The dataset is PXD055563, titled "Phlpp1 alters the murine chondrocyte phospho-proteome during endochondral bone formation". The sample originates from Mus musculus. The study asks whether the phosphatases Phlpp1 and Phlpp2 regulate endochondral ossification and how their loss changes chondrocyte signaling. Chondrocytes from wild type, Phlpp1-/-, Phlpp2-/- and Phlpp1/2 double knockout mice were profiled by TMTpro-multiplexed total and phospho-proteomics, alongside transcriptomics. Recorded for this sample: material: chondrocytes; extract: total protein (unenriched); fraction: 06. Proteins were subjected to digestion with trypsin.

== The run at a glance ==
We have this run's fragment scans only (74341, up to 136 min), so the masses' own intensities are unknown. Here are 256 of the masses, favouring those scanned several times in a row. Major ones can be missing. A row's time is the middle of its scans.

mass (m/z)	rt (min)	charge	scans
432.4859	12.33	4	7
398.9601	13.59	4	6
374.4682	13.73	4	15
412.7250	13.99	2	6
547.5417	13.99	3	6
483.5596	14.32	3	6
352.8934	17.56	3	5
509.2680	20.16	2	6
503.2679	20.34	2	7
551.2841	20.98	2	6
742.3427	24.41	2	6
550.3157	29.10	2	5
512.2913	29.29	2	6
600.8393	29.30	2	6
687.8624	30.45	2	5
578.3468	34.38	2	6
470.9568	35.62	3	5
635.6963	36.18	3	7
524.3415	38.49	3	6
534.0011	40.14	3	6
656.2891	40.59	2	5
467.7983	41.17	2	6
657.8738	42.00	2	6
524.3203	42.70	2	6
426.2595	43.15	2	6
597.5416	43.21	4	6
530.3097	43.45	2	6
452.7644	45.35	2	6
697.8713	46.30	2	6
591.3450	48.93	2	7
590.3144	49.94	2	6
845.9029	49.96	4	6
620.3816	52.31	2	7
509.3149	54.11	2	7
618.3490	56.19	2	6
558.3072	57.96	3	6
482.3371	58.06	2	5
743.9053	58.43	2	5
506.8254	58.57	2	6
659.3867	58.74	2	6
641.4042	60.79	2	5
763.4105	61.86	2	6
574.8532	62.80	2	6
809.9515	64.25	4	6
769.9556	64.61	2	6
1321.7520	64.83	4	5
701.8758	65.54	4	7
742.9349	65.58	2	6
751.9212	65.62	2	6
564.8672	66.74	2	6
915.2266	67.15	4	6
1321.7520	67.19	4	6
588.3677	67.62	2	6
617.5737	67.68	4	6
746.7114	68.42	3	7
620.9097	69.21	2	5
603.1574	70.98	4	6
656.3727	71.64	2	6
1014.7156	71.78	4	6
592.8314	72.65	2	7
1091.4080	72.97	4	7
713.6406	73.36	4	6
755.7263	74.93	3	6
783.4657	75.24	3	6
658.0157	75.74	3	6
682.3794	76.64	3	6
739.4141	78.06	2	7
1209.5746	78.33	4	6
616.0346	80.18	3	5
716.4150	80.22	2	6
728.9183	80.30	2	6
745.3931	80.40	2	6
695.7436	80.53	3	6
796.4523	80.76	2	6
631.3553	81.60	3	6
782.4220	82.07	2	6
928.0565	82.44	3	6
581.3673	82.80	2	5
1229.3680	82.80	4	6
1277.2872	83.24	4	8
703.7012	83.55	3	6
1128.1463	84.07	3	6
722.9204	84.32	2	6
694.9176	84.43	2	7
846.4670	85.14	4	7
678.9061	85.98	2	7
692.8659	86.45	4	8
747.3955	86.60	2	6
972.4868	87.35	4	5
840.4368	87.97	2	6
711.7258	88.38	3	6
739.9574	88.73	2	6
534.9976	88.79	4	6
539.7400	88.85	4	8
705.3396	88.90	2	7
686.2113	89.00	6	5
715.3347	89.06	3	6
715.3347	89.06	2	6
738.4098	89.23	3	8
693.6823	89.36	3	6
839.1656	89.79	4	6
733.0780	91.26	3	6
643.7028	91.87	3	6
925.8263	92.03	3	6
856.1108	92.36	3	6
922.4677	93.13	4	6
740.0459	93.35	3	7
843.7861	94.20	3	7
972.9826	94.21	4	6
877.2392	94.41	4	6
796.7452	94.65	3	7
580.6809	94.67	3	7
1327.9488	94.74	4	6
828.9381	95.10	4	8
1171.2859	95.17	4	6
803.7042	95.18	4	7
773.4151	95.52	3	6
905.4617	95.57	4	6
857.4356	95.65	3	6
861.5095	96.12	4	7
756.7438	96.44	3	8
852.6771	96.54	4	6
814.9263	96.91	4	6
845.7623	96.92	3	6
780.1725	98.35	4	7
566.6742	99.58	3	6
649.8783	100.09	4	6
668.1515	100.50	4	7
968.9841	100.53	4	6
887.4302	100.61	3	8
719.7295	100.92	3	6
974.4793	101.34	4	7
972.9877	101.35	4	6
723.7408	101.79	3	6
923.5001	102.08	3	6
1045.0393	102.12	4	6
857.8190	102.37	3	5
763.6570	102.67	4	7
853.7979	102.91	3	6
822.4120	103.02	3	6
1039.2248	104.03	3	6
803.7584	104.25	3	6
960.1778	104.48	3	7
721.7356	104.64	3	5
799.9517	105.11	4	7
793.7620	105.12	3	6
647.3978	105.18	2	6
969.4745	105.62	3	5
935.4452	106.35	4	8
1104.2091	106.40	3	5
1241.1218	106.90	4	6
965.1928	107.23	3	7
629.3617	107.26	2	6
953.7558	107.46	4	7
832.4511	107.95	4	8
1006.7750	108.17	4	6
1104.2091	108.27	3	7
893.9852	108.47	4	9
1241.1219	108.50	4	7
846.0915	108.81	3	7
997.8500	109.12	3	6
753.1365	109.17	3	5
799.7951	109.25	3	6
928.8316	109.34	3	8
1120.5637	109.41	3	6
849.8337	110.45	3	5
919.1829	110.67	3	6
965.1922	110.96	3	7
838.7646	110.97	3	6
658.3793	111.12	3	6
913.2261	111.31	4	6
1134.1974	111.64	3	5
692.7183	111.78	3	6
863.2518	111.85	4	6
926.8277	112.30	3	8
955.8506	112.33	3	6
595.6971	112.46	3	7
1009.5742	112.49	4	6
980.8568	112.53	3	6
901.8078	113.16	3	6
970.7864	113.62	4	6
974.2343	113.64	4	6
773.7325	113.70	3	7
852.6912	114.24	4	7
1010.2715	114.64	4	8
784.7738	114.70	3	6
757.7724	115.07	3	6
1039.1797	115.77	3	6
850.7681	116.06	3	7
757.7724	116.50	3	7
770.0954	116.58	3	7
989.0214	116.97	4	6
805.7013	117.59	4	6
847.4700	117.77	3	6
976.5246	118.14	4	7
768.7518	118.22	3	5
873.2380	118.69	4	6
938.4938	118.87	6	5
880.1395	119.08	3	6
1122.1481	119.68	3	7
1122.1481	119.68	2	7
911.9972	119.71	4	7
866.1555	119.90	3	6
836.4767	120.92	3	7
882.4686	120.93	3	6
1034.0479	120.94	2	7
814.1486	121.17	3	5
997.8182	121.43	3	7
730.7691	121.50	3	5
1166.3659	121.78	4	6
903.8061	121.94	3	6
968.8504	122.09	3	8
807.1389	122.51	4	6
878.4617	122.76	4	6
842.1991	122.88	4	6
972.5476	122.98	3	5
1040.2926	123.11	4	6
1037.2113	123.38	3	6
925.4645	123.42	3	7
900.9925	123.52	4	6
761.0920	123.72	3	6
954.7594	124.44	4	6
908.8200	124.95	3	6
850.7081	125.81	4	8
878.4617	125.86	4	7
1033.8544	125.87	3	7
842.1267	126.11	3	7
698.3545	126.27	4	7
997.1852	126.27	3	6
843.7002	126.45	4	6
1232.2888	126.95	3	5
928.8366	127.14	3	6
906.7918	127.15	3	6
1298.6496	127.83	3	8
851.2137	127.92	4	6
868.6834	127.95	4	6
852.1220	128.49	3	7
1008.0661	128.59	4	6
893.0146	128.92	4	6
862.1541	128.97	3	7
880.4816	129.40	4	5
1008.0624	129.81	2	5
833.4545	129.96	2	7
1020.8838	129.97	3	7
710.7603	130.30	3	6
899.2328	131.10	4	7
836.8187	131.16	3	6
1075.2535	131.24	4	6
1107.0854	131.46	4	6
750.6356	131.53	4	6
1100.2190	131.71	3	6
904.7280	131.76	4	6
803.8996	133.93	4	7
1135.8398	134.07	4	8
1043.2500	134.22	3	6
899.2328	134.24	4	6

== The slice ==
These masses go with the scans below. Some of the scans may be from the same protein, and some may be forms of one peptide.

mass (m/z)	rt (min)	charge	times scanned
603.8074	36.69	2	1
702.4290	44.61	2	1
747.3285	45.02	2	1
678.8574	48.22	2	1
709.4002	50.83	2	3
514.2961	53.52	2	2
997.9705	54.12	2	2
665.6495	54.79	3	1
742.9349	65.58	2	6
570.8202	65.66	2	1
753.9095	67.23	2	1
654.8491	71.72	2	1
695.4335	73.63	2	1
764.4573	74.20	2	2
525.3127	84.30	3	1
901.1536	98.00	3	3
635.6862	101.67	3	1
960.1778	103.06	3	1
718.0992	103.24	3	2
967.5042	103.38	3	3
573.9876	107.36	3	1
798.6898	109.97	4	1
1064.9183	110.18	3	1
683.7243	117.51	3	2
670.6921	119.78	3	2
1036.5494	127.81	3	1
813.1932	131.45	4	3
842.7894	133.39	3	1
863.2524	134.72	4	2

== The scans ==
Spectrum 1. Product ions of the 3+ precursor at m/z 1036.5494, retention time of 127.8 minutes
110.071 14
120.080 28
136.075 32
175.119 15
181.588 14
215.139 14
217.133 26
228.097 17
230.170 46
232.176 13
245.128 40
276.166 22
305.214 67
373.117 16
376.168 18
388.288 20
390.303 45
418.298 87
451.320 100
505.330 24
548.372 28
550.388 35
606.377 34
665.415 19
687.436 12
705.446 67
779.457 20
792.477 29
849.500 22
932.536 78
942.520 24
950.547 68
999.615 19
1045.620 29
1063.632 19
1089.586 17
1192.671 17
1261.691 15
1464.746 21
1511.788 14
Peak identities: immonium F at 120.08, immonium Y at 136.08, int. TL at 215.14, int. PF-CO at 217.13, int. PF at 245.13, tag ion at 305.21, int. PFM at 376.17, a1 at 390.30, b1 at 418.30, y1 at 451.32, b2 at 505.33, y2 at 550.39, b3 at 606.38, y3 at 665.42, b4-H2O at 687.44, b4 at 705.45, y4 at 779.46, b5 at 792.48, b6 at 849.50, b7-H2O at 932.54, y5 at 942.52, b7 at 950.55, b8-H2O at 1045.62, b8 at 1063.63, y6 at 1089.59, b9 at 1192.67, b10-H2O at 1261.69, y9 at 1464.75, b12-H2O at 1511.79
Sequence: [+304.2071]-LSTVSGTLESYSLPFMFYNDVK[+304.2071] isolated at M+1 - firm, 99%

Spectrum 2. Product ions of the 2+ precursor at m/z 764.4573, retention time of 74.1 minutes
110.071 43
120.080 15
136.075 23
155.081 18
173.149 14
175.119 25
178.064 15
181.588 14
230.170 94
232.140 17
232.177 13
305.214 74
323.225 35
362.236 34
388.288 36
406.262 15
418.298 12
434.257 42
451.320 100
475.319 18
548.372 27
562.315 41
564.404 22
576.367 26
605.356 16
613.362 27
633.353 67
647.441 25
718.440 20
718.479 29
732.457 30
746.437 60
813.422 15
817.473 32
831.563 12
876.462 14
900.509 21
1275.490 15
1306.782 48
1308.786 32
Peak identities: tag ion at 305.21, a1 at 406.26, b1 at 434.26, y1 at 451.32, b2 at 562.32, y2 at 564.40, a3 at 605.36, b3 at 633.35, y3-CH4SO at 647.44, a4 at 718.44, y4-CH4SO at 718.48, prec-CH4SO^2 at 732.46, b4 at 746.44, b5 at 817.47, y5-CH4SO at 831.56, b6-CH4SO at 900.51
Sequence: [+304.2071]-EQAIAM[+15.9949]LK[+304.2071] - firm, 99%

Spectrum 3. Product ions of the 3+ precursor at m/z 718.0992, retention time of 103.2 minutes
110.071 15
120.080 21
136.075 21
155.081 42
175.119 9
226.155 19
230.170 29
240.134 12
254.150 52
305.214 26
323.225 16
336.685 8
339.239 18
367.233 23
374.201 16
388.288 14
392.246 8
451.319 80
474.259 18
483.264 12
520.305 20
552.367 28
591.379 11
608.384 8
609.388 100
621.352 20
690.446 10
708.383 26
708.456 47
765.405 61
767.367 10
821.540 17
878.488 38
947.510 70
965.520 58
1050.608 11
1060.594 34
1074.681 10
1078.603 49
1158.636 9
Peak identities: int. PG at 155.08, int. PGV at 254.15, tag ion at 305.21, int. LPGV at 367.23, b1 at 392.25, y1 at 451.32, b2 at 520.31, y2 at 552.37, y3-H2O at 591.38, y3 at 609.39, b3 at 621.35, y4-H2O at 690.45, b4 at 708.38, y4 at 708.46, b5 at 765.41, y5 at 821.54, b6 at 878.49, b7-H2O at 947.51, b7 at 965.52, a8 at 1050.61, b8-H2O at 1060.59, y8 at 1074.68, b8 at 1078.60, b9-NH3 at 1158.64
Sequence: [+304.2071]-SQTSGISLPGVLVGTK[+304.2071] - firm, 99%

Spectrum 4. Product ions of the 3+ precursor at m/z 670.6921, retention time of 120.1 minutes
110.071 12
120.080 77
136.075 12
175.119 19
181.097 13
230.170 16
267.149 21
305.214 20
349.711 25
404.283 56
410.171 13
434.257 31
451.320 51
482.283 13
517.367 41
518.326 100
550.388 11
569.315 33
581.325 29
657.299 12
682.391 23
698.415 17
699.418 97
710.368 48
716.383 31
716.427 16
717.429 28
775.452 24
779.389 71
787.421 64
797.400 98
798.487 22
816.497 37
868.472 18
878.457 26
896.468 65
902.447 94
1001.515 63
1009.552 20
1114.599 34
Peak identities: immonium H at 110.07, immonium F at 120.08, y1 at 175.12, tag ion at 305.21, b1 at 434.26, y4 at 482.28, y5 at 569.32, b2 at 581.33, b3 at 710.37, y6 at 716.38, b4-H2O at 779.39, y7 at 787.42, b4 at 797.40, a5 at 868.47, b5-H2O at 878.46, b5 at 896.47, y8 at 902.45, y9 at 1001.52, b6 at 1009.55, y10 at 1114.60
Sequence: [+304.2071]-EFESVLVDAFSHVAR - firm, 99%

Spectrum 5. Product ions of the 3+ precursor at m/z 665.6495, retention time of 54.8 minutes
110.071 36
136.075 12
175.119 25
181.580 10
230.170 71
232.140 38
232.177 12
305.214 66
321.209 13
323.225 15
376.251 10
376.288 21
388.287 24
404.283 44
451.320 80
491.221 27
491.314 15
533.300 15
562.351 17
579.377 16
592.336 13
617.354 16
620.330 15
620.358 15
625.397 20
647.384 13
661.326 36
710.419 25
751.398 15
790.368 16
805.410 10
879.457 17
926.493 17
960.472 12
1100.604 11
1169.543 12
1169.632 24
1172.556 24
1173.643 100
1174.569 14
Peak identities: y1 at 175.12, y2 at 232.14, tag ion at 305.21, y5 at 491.22, b4 at 533.30, a5 at 592.34, b5 at 620.33, y7 at 661.33, y8 at 790.37, b7 at 805.41, y10 at 960.47
Sequence: [+304.2071]-GGGGSGQDN[+0.9840]GLEGLGSDGR - good, 90%

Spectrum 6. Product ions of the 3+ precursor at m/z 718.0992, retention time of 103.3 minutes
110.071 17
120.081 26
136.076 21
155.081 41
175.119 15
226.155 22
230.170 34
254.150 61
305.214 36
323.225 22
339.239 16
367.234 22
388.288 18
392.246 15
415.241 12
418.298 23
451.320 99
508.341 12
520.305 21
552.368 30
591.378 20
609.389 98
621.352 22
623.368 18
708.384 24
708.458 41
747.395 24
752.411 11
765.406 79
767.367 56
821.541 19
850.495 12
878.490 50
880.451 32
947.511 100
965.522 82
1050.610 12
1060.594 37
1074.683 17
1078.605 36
The same precursor as scan 3 and at about the same time. Recurring here: that scan's b7, b8, y1, y2, y3, y4, y5 and y8.
Peak identities: int. PG at 155.08, int. PGV at 254.15, tag ion at 305.21, int. LPGV at 367.23, b1 at 392.25, y1 at 451.32, b2 at 520.31, y2 at 552.37, y3-H2O at 591.38, y3 at 609.39, b3 at 621.35, b4 at 708.38, y4 at 708.46, b5-H2O at 747.40, b5 at 765.41, y5 at 821.54, a6 at 850.50, b6 at 878.49, b7-H2O at 947.51, b7 at 965.52, a8 at 1050.61, b8-H2O at 1060.59, y8 at 1074.68, b8 at 1078.61
Sequence: [+304.2071]-SQTSGISLPGVLVGTK[+304.2071] - firm, 99%
Probable second peptide in the scan: [+304.2071]-SSC[+57.0215]QIIQFMEGDK[+304.2071] (3+), giving y3 at 623.37, y4 at 752.41, b4 at 767.37, b5 at 880.45

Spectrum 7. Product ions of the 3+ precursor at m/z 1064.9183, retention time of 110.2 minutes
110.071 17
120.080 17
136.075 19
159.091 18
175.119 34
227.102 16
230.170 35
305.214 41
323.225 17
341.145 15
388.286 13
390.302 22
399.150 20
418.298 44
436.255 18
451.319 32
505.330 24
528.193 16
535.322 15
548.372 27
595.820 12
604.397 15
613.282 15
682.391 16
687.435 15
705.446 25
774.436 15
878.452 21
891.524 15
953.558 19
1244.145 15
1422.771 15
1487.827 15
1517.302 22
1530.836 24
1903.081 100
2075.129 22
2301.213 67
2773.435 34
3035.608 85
Peak identities: immonium W at 159.09, y1 at 175.12, int. PE at 227.10, tag ion at 305.21, int. PNE at 341.15, a1 at 390.30, int. PEGD at 399.15, b1 at 418.30, b2 at 505.33, int. PEGDE at 528.19, b3 at 604.40, b4-H2O at 687.44, b4 at 705.45, y15^2 at 774.44, b5 at 891.52, y23^2 at 1244.15, y15-NH3 at 1530.84, y18 at 1903.08, y20 at 2075.13, y22 at 2301.21
Sequence: [+304.2071]-LSVTWPEGDELLPNEVRPAGTPIGALR isolated at M+1 - good, 90%

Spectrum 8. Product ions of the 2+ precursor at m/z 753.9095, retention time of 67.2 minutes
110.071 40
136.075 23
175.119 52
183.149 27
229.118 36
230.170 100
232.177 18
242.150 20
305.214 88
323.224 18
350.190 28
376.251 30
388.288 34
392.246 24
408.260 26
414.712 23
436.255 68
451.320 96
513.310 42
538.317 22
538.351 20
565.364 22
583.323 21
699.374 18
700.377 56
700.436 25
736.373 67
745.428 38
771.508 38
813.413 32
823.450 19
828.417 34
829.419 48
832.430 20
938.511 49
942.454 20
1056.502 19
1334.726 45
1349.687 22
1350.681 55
Peak identities: tag ion at 305.21, a1 at 408.26, b1 at 436.26, y1 at 451.32, y2 at 565.36, b2 at 583.32, b4 at 813.41, y4 at 823.45, b5 at 942.45, b6 at 1056.50
Sequence: [+304.2071]-MFTEENK[+304.2071] - firm, 99%

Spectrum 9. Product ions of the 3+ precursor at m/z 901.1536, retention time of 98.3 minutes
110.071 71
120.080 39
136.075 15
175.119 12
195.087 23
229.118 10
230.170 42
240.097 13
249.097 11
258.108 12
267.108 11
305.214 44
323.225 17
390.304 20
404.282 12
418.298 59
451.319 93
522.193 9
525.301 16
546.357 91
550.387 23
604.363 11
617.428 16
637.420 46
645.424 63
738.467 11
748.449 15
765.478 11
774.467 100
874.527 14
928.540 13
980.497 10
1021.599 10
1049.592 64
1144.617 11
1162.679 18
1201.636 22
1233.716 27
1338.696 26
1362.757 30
Peak identities: immonium H at 110.07, immonium F at 120.08, immonium Y at 136.08, int. HG at 195.09, int. VE at 229.12, int. EQ-H2O at 240.10, int. EH-H2O at 249.10, int. EQ at 258.11, int. EH at 267.11, tag ion at 305.21, a1 at 390.30, b1 at 418.30, y1 at 451.32, b2 at 546.36, y2 at 550.39, a3 at 617.43, y3 at 637.42, b3 at 645.42, y4-NH3 at 748.45, y4 at 765.48, b4 at 774.47, y5 at 928.54, a6 at 1021.60, b6 at 1049.59, y7 at 1144.62, b7 at 1162.68, y8 at 1201.64, b8 at 1233.72, y9 at 1338.70, b9 at 1362.76
Sequence: [+304.2071]-LQVEQFLAEHGSEYQSVK[+304.2071] isolated at M+1 - firm, 99%

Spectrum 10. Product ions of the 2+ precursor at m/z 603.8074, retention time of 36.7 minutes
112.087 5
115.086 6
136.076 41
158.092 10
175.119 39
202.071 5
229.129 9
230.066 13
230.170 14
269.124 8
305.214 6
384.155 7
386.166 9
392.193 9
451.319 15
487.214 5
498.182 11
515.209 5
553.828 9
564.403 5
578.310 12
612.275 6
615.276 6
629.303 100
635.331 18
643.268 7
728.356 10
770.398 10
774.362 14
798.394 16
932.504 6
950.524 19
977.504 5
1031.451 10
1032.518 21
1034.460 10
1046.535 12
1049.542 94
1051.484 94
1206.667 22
Peak identities: immonium R-NH3 at 112.09, immonium Y at 136.08, y1-NH3 at 158.09, y1 at 175.12, y2-NH3 at 229.13, tag ion at 305.21, int. GYY at 384.16, y3-NH3 at 392.19, b3 at 578.31, y5-NH3 at 612.28, y5 at 629.30, b4 at 635.33, a5 at 770.40, b5 at 798.39
Sequence: [+304.2071]-SADGYYAR - firm, 98%

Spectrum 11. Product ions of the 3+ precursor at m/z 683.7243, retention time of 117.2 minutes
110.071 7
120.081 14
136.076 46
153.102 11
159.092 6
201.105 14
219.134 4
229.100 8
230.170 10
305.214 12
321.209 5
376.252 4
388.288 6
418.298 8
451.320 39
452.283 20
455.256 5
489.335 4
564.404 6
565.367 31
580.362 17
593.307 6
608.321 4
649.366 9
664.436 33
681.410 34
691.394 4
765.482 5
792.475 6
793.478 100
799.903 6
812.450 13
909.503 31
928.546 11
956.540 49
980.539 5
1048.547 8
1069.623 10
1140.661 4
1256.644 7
Peak identities: immonium F at 120.08, immonium Y at 136.08, int. PM-CO at 201.11, int. PM at 229.10, tag ion at 305.21, y1 at 451.32, b1 at 452.28, y5^2 at 455.26, b2 at 565.37, y2 at 580.36, b3 at 664.44, y3 at 681.41, a4 at 765.48, b4 at 793.48, y4 at 812.45, y5 at 909.50, a5 at 928.55, b5 at 956.54, y6 at 980.54, b6 at 1069.62, b7 at 1140.66
Sequence: [+304.2071]-FLVEYIAPMTEK[+304.2071] - firm, 99%

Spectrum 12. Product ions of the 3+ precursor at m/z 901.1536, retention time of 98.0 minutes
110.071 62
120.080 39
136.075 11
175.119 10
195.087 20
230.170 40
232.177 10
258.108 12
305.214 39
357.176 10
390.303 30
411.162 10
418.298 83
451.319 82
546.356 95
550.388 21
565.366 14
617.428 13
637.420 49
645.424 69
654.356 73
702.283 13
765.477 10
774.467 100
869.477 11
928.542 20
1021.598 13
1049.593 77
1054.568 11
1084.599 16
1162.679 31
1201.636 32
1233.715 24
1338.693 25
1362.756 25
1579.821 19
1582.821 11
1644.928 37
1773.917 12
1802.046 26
Peak identities: immonium H at 110.07, immonium F at 120.08, immonium Y at 136.08, int. HG at 195.09, int. EQ at 258.11, tag ion at 305.21, int. QVE at 357.18, a1 at 390.30, int. EHGS at 411.16, b1 at 418.30, y1 at 451.32, b2 at 546.36, y2 at 550.39, a3 at 617.43, y3 at 637.42, b3 at 645.42, y4 at 765.48, b4 at 774.47, y5 at 928.54, a6 at 1021.60, b6 at 1049.59, b7 at 1162.68, y8 at 1201.64, b8 at 1233.72, y9 at 1338.69, b9 at 1362.76
Sequence: [+304.2071]-LQVEQFLAEHGSEYQSVK[+304.2071] isolated at M+1 - firm, 99%

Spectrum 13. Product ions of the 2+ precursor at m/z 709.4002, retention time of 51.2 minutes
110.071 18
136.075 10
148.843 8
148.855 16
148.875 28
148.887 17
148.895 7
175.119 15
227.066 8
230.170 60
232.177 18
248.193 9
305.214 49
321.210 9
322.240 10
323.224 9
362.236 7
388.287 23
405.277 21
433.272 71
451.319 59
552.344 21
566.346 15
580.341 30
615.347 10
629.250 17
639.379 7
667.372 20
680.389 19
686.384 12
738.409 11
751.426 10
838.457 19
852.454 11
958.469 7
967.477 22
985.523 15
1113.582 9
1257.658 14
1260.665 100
Peak identities: tag ion at 305.21, a1 at 405.28, b1 at 433.27, y1 at 451.32, a2 at 552.34, y2 at 566.35, b2 at 580.34, a3 at 639.38, b3 at 667.37, y3 at 680.39, b4 at 738.41, y4 at 751.43, y5 at 838.46, b5 at 852.45, b6 at 967.48, y6 at 985.52
Sequence: [+304.2071]-QFSANDK[+304.2071] - firm, 99%

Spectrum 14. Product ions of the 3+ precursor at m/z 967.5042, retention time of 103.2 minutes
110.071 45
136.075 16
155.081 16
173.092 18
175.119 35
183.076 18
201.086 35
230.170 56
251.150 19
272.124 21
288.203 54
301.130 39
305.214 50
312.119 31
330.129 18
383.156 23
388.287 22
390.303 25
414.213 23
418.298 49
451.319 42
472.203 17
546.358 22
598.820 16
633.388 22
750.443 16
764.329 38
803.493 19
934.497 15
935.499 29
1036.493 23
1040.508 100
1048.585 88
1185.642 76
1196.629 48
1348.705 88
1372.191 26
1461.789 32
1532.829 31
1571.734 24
Peak identities: none made
Sequence: unidentified

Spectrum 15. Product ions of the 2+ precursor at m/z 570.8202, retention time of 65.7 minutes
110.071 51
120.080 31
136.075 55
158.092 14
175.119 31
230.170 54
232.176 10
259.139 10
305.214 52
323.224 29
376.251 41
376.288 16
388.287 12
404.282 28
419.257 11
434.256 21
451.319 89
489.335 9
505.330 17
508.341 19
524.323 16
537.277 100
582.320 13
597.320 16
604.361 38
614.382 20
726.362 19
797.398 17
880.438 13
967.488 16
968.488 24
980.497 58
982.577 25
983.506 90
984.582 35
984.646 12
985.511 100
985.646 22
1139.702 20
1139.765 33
Peak identities: immonium F at 120.08, y1-NH3 at 158.09, y1 at 175.12, y2-NH3 at 259.14, tag ion at 305.21, b1 at 376.25, b2 at 489.34, y4 at 537.28, b3 at 604.36
Sequence: [+304.2071]-ALDFNTR - good, 95%

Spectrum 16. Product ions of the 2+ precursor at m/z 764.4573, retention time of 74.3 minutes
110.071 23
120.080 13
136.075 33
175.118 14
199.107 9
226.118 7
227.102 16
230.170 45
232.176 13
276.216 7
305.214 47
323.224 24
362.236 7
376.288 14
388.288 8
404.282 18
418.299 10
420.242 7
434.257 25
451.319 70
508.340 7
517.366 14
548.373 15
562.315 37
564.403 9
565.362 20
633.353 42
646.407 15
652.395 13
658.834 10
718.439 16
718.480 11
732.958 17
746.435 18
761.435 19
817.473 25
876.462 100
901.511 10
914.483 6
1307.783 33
The same precursor as scan 2 and at about the same time. The peaks in common include scan 2's b1, b2, b3, b4, b5, y1 and y2.
Peak identities: tag ion at 305.21, b1 at 434.26, y1 at 451.32, b2 at 562.32, y2 at 564.40, b3 at 633.35, a4 at 718.44, y4-CH4SO at 718.48, b4 at 746.44, b5 at 817.47
Sequence: [+304.2071]-EQAIAM[+15.9949]LK[+304.2071] - firm, 99%
Probable second peptide in the scan: [+304.2071]-VLEDDPEATYTTSGGK[+304.2071] (3+), giving y2 at 508.34, b2 at 517.37, y3 at 565.36, b3 at 646.41, y4 at 652.40, b4 at 761.44, b5 at 876.46

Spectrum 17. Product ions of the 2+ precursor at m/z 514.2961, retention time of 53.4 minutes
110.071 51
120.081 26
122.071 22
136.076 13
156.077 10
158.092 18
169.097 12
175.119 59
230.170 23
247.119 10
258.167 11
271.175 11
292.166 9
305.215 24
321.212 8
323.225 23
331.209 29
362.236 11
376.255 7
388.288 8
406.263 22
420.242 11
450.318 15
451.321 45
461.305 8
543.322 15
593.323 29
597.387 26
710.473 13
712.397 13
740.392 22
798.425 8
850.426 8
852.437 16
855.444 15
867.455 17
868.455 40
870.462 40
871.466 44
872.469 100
Peak identities: immonium F at 120.08, y1-NH3 at 158.09, y1 at 175.12, y2-NH3 at 271.18, tag ion at 305.22, b1 at 362.24, b4 at 593.32, a5 at 712.40, b5 at 740.39
Sequence: [+304.2071]-GSSGFLR - fair, 70%

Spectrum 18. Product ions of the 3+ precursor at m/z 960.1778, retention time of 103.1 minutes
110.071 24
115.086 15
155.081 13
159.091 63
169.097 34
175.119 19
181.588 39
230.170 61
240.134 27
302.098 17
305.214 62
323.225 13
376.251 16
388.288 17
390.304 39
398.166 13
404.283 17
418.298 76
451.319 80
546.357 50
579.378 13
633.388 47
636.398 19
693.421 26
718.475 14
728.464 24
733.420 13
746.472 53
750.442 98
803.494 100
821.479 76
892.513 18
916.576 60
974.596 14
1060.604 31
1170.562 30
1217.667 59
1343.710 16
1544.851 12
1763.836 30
Peak identities: int. GP at 155.08, immonium W at 159.09, int. PA at 169.10, int. PAA at 240.13, int. GED at 302.10, tag ion at 305.21, a1 at 390.30, b1 at 418.30, y1 at 451.32, b2 at 546.36, y2 at 579.38, b3 at 633.39, y3 at 636.40, y4 at 693.42, a4 at 718.48, b4-H2O at 728.46, y5-NH3 at 733.42, b4 at 746.47, y5 at 750.44, b5 at 803.49, y6 at 821.48, y7 at 892.51, b6 at 916.58, y9 at 1060.60, b9 at 1217.67
Sequence: [+304.2071]-IQSLGLGEDWSVDGGPAAAGGGQK[+304.2071] - firm, 99%

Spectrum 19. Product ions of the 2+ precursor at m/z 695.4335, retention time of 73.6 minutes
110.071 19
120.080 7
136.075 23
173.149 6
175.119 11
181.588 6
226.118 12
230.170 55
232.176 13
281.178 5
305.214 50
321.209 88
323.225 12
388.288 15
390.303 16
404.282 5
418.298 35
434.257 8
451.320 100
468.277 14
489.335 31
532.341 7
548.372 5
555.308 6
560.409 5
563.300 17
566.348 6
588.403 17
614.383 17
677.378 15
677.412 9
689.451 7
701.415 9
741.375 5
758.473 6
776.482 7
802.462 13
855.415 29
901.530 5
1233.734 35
Peak identities: immonium Y at 136.08, tag ion at 305.21, a1 at 390.30, b1 at 418.30, y1 at 451.32, b2 at 489.34, a3 at 560.41, b3 at 588.40, y2 at 614.38, b4 at 689.45, y3 at 701.42, b5-H2O at 758.47, b5 at 776.48, y4 at 802.46, y5 at 901.53
Sequence: [+304.2071]-LAVTSYK[+304.2071] - firm, 99%

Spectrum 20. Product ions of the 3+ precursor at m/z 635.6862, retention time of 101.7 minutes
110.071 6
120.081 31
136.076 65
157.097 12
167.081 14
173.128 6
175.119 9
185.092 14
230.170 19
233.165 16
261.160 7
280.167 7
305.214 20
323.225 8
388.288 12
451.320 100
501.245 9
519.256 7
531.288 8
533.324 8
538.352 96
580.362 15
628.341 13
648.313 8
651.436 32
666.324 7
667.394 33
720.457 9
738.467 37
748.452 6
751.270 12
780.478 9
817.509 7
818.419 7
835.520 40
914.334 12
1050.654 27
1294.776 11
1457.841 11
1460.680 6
Peak identities: immonium F at 120.08, immonium Y at 136.08, int. PS-CO at 157.10, int. PS-H2O at 167.08, int. PS at 185.09, a2 at 233.17, b2 at 261.16, tag ion at 305.21, y1 at 451.32, b6-H2O at 501.25, b6 at 519.26, y2 at 538.35, b7-H2O at 648.31, y3 at 651.44, b7 at 666.32, y4-H2O at 720.46, y4 at 738.47, y5-H2O at 817.51, b9-H2O at 818.42, y5 at 835.52
Sequence: FLGSGGFIGYAPSLSK[+304.2071] - firm, 99%

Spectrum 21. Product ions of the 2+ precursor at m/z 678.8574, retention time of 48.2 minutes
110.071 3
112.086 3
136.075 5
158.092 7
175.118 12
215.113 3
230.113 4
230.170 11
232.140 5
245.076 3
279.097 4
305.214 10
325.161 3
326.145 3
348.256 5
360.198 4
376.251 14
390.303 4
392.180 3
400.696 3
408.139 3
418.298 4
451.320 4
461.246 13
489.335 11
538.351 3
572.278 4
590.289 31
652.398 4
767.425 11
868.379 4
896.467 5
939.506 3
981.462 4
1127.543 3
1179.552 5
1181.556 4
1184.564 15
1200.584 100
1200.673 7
Peak identities: immonium R-NH3 at 112.09, immonium Y at 136.08, y1-NH3 at 158.09, y1 at 175.12, y2-NH3 at 215.11, int. TQ at 230.11, y2 at 232.14, int. DE at 245.08, int. YD at 279.10, tag ion at 305.21, a1 at 348.26, y3 at 360.20, b1 at 376.25, int. IYD at 392.18, int. YDE at 408.14, y4 at 461.25, b2 at 489.34, y5-H2O at 572.28, y5 at 590.29, b3 at 652.40, b4 at 767.43, y7 at 868.38, b5 at 896.47, y8 at 981.46
Sequence: [+304.2071]-AIYDETQGR - firm, 99%

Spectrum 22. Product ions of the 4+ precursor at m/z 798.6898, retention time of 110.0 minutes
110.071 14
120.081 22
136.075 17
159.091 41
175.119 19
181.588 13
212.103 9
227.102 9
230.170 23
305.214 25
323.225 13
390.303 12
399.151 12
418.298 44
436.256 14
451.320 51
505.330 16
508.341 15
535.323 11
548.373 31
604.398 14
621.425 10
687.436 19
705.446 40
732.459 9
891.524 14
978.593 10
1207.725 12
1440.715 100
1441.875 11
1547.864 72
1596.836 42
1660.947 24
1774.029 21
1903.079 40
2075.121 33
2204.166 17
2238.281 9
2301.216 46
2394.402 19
Peak identities: immonium W at 159.09, y1 at 175.12, int. PN at 212.10, int. PE at 227.10, tag ion at 305.21, a1 at 390.30, int. PEGD at 399.15, b1 at 418.30, b2 at 505.33, b3 at 604.40, b4-H2O at 687.44, b4 at 705.45, b5 at 891.52, y12 at 1207.73, y15 at 1547.86, y16 at 1660.95, y17 at 1774.03, y18 at 1903.08, y20 at 2075.12, y21 at 2204.17, y22 at 2301.22
Sequence: [+304.2071]-LSVTWPEGDELLPNEVRPAGTPIGALR - firm, 99%

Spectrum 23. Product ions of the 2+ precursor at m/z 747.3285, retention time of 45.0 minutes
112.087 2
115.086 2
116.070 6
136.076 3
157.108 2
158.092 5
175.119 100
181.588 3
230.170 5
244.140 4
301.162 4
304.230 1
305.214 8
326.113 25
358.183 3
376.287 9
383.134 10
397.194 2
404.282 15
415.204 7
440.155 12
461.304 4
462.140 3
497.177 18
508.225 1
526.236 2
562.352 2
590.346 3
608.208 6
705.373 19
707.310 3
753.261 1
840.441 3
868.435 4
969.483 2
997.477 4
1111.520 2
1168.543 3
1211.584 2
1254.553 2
Peak identities: immonium R-NH3 at 112.09, immonium Y at 136.08, y1-H2O at 157.11, y1-NH3 at 158.09, y1 at 175.12, tag ion at 305.21, y2 at 326.11, a1 at 376.29, y3 at 383.13, b1 at 404.28, y4 at 440.16, b2 at 461.30, y5 at 497.18, a3 at 562.35, b3 at 590.35, y6-H2O at 608.21, b4 at 705.37, a5 at 840.44, b5 at 868.44, a6 at 969.48, b6 at 997.48, b8 at 1111.52, b9 at 1168.54
Sequence: [+304.2071]-VGEDYEGGGC[+47.9847]R - good, 90%

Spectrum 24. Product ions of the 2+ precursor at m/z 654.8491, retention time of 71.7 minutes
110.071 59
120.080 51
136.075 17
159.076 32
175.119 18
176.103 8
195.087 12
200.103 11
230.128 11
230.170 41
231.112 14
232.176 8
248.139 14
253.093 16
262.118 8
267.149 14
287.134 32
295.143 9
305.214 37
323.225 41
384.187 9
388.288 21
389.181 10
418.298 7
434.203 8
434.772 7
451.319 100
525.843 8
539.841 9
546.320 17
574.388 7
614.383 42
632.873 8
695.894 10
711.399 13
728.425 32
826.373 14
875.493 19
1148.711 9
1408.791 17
Peak identities: immonium F at 120.08, immonium Y at 136.08, b2 at 159.08, int. AQ at 200.10, int. FN at 262.12, int. FF-CO at 267.15, b3 at 287.13, int. FF at 295.14, tag ion at 305.21, b4 at 434.20, y1 at 451.32, y2 at 614.38, y3-NH3 at 711.40, y3 at 728.43, y4 at 875.49
Sequence: SAQFFNYK[+304.2071] - firm, 99%

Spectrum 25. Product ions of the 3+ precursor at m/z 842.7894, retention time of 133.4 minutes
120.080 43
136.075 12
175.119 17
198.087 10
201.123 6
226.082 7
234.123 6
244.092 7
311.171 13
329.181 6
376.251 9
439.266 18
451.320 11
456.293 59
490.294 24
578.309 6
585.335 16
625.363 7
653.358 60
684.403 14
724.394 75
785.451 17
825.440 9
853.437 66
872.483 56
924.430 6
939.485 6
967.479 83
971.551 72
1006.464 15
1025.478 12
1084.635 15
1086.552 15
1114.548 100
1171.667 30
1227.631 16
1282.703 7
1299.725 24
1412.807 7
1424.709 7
Peak identities: immonium F at 120.08, immonium Y at 136.08, y1 at 175.12, int. SI at 201.12, int. EN-H2O at 226.08, int. EN at 244.09, int. IQS-H2O at 311.17, int. IQS at 329.18, b1 at 376.25, y4-NH3 at 439.27, y4 at 456.29, b2 at 490.29, y5 at 585.34, a3 at 625.36, b3 at 653.36, y6 at 684.40, b4 at 724.39, y7 at 785.45, a5 at 825.44, b5 at 853.44, y8 at 872.48, a6 at 939.49, b6 at 967.48, y9 at 971.55, y10 at 1084.64, a7 at 1086.55, b7 at 1114.55, y11 at 1171.67, b8 at 1227.63, y12-NH3 at 1282.70, y12 at 1299.73, y13 at 1412.81, b10-H2O at 1424.71
Sequence: [+304.2071]-ANYAENFIQSIVSTVEPALR - firm, 99%

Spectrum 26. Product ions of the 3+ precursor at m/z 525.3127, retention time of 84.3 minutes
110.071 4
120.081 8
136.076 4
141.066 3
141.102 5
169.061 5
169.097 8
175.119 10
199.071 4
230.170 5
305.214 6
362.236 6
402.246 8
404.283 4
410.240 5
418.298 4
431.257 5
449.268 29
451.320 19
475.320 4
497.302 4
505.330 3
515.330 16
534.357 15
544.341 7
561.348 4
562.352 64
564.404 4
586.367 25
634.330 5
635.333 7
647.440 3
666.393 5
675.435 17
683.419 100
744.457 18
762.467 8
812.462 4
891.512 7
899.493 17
Peak identities: int. PA-CO at 141.10, int. PA at 169.10, y1 at 175.12, tag ion at 305.21, b1 at 362.24, y3 at 402.25, int. PAIQ at 410.24, b2-H2O at 431.26, b2 at 449.27, y4 at 515.33, a3 at 534.36, b3-H2O at 544.34, b3 at 562.35, y5 at 586.37, a4 at 647.44, y6-NH3 at 666.39, b4 at 675.44, y6 at 683.42, b5-H2O at 744.46, b5 at 762.47, y7 at 812.46, b6 at 891.51, y8 at 899.49
Sequence: [+304.2071]-GSLLSEPAIQVR - firm, 99%

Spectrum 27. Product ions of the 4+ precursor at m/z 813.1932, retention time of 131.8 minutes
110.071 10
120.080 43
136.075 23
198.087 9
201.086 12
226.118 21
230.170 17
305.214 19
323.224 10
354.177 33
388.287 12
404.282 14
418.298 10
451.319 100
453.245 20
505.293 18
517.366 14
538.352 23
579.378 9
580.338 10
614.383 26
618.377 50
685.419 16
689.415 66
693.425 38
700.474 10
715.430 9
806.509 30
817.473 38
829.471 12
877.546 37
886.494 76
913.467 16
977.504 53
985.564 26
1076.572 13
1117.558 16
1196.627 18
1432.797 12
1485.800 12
Peak identities: immonium F at 120.08, immonium Y at 136.08, int. AE at 201.09, int. PQ at 226.12, tag ion at 305.21, int. PQQ at 354.18, y1 at 451.32, int. PQQV at 453.25, b2 at 505.29, y2 at 614.38, b3 at 618.38, b4 at 689.42, y3 at 715.43, b5 at 817.47, y4 at 829.47, b6 at 977.50, b7 at 1076.57, y7 at 1196.63, b11-NH3 at 1485.80
Sequence: [+304.2071]-EALAQC[+57.0215]VLAEIPQQVVGYFNTYK[+304.2071] - firm, 99%

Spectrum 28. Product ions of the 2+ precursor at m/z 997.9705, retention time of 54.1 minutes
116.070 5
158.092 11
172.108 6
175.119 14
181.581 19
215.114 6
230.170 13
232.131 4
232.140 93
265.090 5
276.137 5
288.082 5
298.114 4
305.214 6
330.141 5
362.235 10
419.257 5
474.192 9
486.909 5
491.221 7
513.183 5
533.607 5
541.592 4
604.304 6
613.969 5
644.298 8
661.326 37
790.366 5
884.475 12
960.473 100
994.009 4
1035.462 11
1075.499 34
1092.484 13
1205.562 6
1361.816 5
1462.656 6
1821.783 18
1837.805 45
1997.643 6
The same neutral mass as scan 5, at another charge. The peaks in common include scan 5's y1, y2, y5, y7, y8 and y10.
Peak identities: y1-NH3 at 158.09, y1 at 175.12, y2-NH3 at 215.11, y2 at 232.14, int. DN[+0.9840]G at 288.08, tag ion at 305.21, y3-NH3 at 330.14, b1 at 362.24, b2 at 419.26, y5-NH3 at 474.19, y5 at 491.22, y6 at 604.30, y7-NH3 at 644.30, y7 at 661.33, y8 at 790.37, y10 at 960.47, b9 at 1035.46, y11 at 1075.50, b10 at 1092.48, b11 at 1205.56
Sequence: [+304.2071]-GGGGSGQDN[+0.9840]GLEGLGSDGR - firm, 99%

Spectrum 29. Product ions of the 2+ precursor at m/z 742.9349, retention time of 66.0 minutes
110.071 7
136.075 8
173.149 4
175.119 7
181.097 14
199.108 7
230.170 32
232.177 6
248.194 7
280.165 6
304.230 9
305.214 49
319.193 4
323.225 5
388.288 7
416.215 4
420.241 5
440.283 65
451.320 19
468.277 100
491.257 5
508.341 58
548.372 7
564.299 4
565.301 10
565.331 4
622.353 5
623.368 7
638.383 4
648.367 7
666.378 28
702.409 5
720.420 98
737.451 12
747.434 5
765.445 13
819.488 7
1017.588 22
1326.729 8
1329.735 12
Peak identities: immonium Y at 136.08, int. PT-H2O at 181.10, int. PT at 199.11, tag ion at 305.21, a1 at 440.28, y1 at 451.32, b1 at 468.28, y2 at 508.34, b2 at 565.33, y3 at 623.37, a3 at 638.38, b3-H2O at 648.37, b3 at 666.38, y4-H2O at 702.41, y4 at 720.42, a4 at 737.45, b4-H2O at 747.43, b4 at 765.45, y5 at 819.49, y7 at 1017.59
Sequence: [+304.2071]-YPTVPDGK[+304.2071] - firm, 99%

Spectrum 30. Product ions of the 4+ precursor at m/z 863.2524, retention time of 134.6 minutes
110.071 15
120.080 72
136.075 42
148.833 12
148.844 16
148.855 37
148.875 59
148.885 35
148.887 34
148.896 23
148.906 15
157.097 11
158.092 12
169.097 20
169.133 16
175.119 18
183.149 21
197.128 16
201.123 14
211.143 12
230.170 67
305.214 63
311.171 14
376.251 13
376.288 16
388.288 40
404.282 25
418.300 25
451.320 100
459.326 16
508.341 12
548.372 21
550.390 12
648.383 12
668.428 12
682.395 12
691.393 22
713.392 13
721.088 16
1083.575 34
Peak identities: none made
Sequence: unassigned

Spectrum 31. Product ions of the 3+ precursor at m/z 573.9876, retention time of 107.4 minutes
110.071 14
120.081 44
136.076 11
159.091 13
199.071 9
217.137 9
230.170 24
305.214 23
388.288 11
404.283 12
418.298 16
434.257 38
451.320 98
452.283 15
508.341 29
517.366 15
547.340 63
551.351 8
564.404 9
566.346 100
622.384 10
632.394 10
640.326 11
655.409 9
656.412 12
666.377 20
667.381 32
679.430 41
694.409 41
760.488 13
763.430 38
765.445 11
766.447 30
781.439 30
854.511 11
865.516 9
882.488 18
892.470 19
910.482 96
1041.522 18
Peak identities: immonium F at 120.08, tag ion at 305.21, b1 at 434.26, y1 at 451.32, b2 at 547.34, y2 at 566.35, y3 at 679.43, b3 at 694.41, b4-H2O at 763.43, b4 at 781.44, a5 at 882.49, b5-H2O at 892.47, b5 at 910.48, b6 at 1041.52
Sequence: [+304.2071]-ELFSEMLDK[+304.2071] - firm, 99%

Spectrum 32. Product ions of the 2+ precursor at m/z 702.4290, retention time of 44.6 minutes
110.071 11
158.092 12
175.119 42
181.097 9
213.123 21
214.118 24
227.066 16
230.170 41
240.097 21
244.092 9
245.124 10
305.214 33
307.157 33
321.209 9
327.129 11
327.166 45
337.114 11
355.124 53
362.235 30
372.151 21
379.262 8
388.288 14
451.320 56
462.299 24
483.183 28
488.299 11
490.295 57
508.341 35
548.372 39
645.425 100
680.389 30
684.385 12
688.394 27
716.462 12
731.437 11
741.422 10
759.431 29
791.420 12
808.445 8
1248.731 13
Peak identities: tag ion at 305.21, int. QPT at 327.17, b1 at 362.24, y1 at 451.32, a2 at 462.30, b2 at 490.30, y2 at 548.37, y3 at 645.43, b4 at 688.39, y4 at 716.46, a5 at 731.44, b5-H2O at 741.42, b5 at 759.43
Sequence: [+304.2071]-GQPTAPPK[+304.2071] - firm, 99%

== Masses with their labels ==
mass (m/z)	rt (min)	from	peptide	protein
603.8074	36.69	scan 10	[+304.2071]-SADGYYAR	Plod1
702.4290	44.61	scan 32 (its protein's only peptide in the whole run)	[+304.2071]-GQPTAPPK[+304.2071]	Grk6 (rests on one peptide)
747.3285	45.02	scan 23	[+304.2071]-VGEDYEGGGC[+47.9847]R	Plod1
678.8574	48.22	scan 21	[+304.2071]-AIYDETQGR	Smchd1
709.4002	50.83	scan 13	[+304.2071]-QFSANDK[+304.2071]	Pgm1
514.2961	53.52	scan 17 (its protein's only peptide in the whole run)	[+304.2071]-GSSGFLR (uncertain)	Heatr5a, if the peptide is right (rests on one peptide)
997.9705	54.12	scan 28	[+304.2071]-GGGGSGQDN[+0.9840]GLEGLGSDGR	Snrnp70
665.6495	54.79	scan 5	[+304.2071]-GGGGSGQDN[+0.9840]GLEGLGSDGR	Snrnp70
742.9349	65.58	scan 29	[+304.2071]-YPTVPDGK[+304.2071]	Plod1
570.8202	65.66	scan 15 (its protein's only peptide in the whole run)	[+304.2071]-ALDFNTR	Shc1 (rests on one peptide)
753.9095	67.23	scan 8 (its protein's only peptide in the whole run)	[+304.2071]-MFTEENK[+304.2071]	Ggps1 (rests on one peptide)
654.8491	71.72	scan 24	SAQFFNYK[+304.2071]	Plod1
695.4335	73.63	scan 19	[+304.2071]-LAVTSYK[+304.2071]	Kif13b
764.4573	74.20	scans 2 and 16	[+304.2071]-EQAIAM[+15.9949]LK[+304.2071]	Tns3
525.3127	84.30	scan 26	[+304.2071]-GSLLSEPAIQVR	Kif13b
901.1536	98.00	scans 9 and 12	[+304.2071]-LQVEQFLAEHGSEYQSVK[+304.2071] isolated at M+1	Plod1
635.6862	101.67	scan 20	FLGSGGFIGYAPSLSK[+304.2071]	Plod1
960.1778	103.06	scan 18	[+304.2071]-IQSLGLGEDWSVDGGPAAAGGGQK[+304.2071]	Plod1
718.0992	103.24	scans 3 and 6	[+304.2071]-SQTSGISLPGVLVGTK[+304.2071]	Ift27
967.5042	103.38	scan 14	unknown	-
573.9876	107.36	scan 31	[+304.2071]-ELFSEMLDK[+304.2071]	Ift27
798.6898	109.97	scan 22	[+304.2071]-LSVTWPEGDELLPNEVRPAGTPIGALR	Smchd1
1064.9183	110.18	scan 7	[+304.2071]-LSVTWPEGDELLPNEVRPAGTPIGALR isolated at M+1	Smchd1
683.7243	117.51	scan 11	[+304.2071]-FLVEYIAPMTEK[+304.2071]	Plod1
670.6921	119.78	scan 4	[+304.2071]-EFESVLVDAFSHVAR	Rprd1b
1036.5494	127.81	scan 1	[+304.2071]-LSTVSGTLESYSLPFMFYNDVK[+304.2071] isolated at M+1	Smchd1
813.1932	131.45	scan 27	[+304.2071]-EALAQC[+57.0215]VLAEIPQQVVGYFNTYK[+304.2071]	Cpne3
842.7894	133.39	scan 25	[+304.2071]-ANYAENFIQSIVSTVEPALR	Pgm1
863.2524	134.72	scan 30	unknown	-

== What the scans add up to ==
- Scans 1, 7, 21 and 22: 3 peptides of Structural maintenance of chromosomes flexible hinge domain-containing protein 1 (Smchd1, Q6P5D8). These scans cover residues 693-719, 1598-1619 and 1763-1771 of its 2007 residues.
- Scans 3, 6 and 31: 2 peptides of Intraflagellar transport protein 27 homolog (Ift27, Q9D0P8). These scans cover residues 69-77 and 109-124 of its 186 residues.
- Scans 9, 10, 11, 12, 18, 20, 23, 24 and 29: 8 peptides of Procollagen-lysine,2-oxoglutarate 5-dioxygenase 1 (Plod1, Q9R0E2). These scans cover residues 47-78, 143-150, 152-167, 332-349, 424-431, 616-627 and 672-682 of its 728 residues.
- Scans 13 and 25: 2 peptides of Phosphoglucomutase-1 (Pgm1, Q9D0F9). These scans cover residues 33-52 and 458-464 of its 562 residues.
- Scans 19 and 26: 2 peptides of Kinesin family member 13B (Kif13b, A0A286YCV9). These scans cover residues 189-195 and 731-742 of its 1847 residues.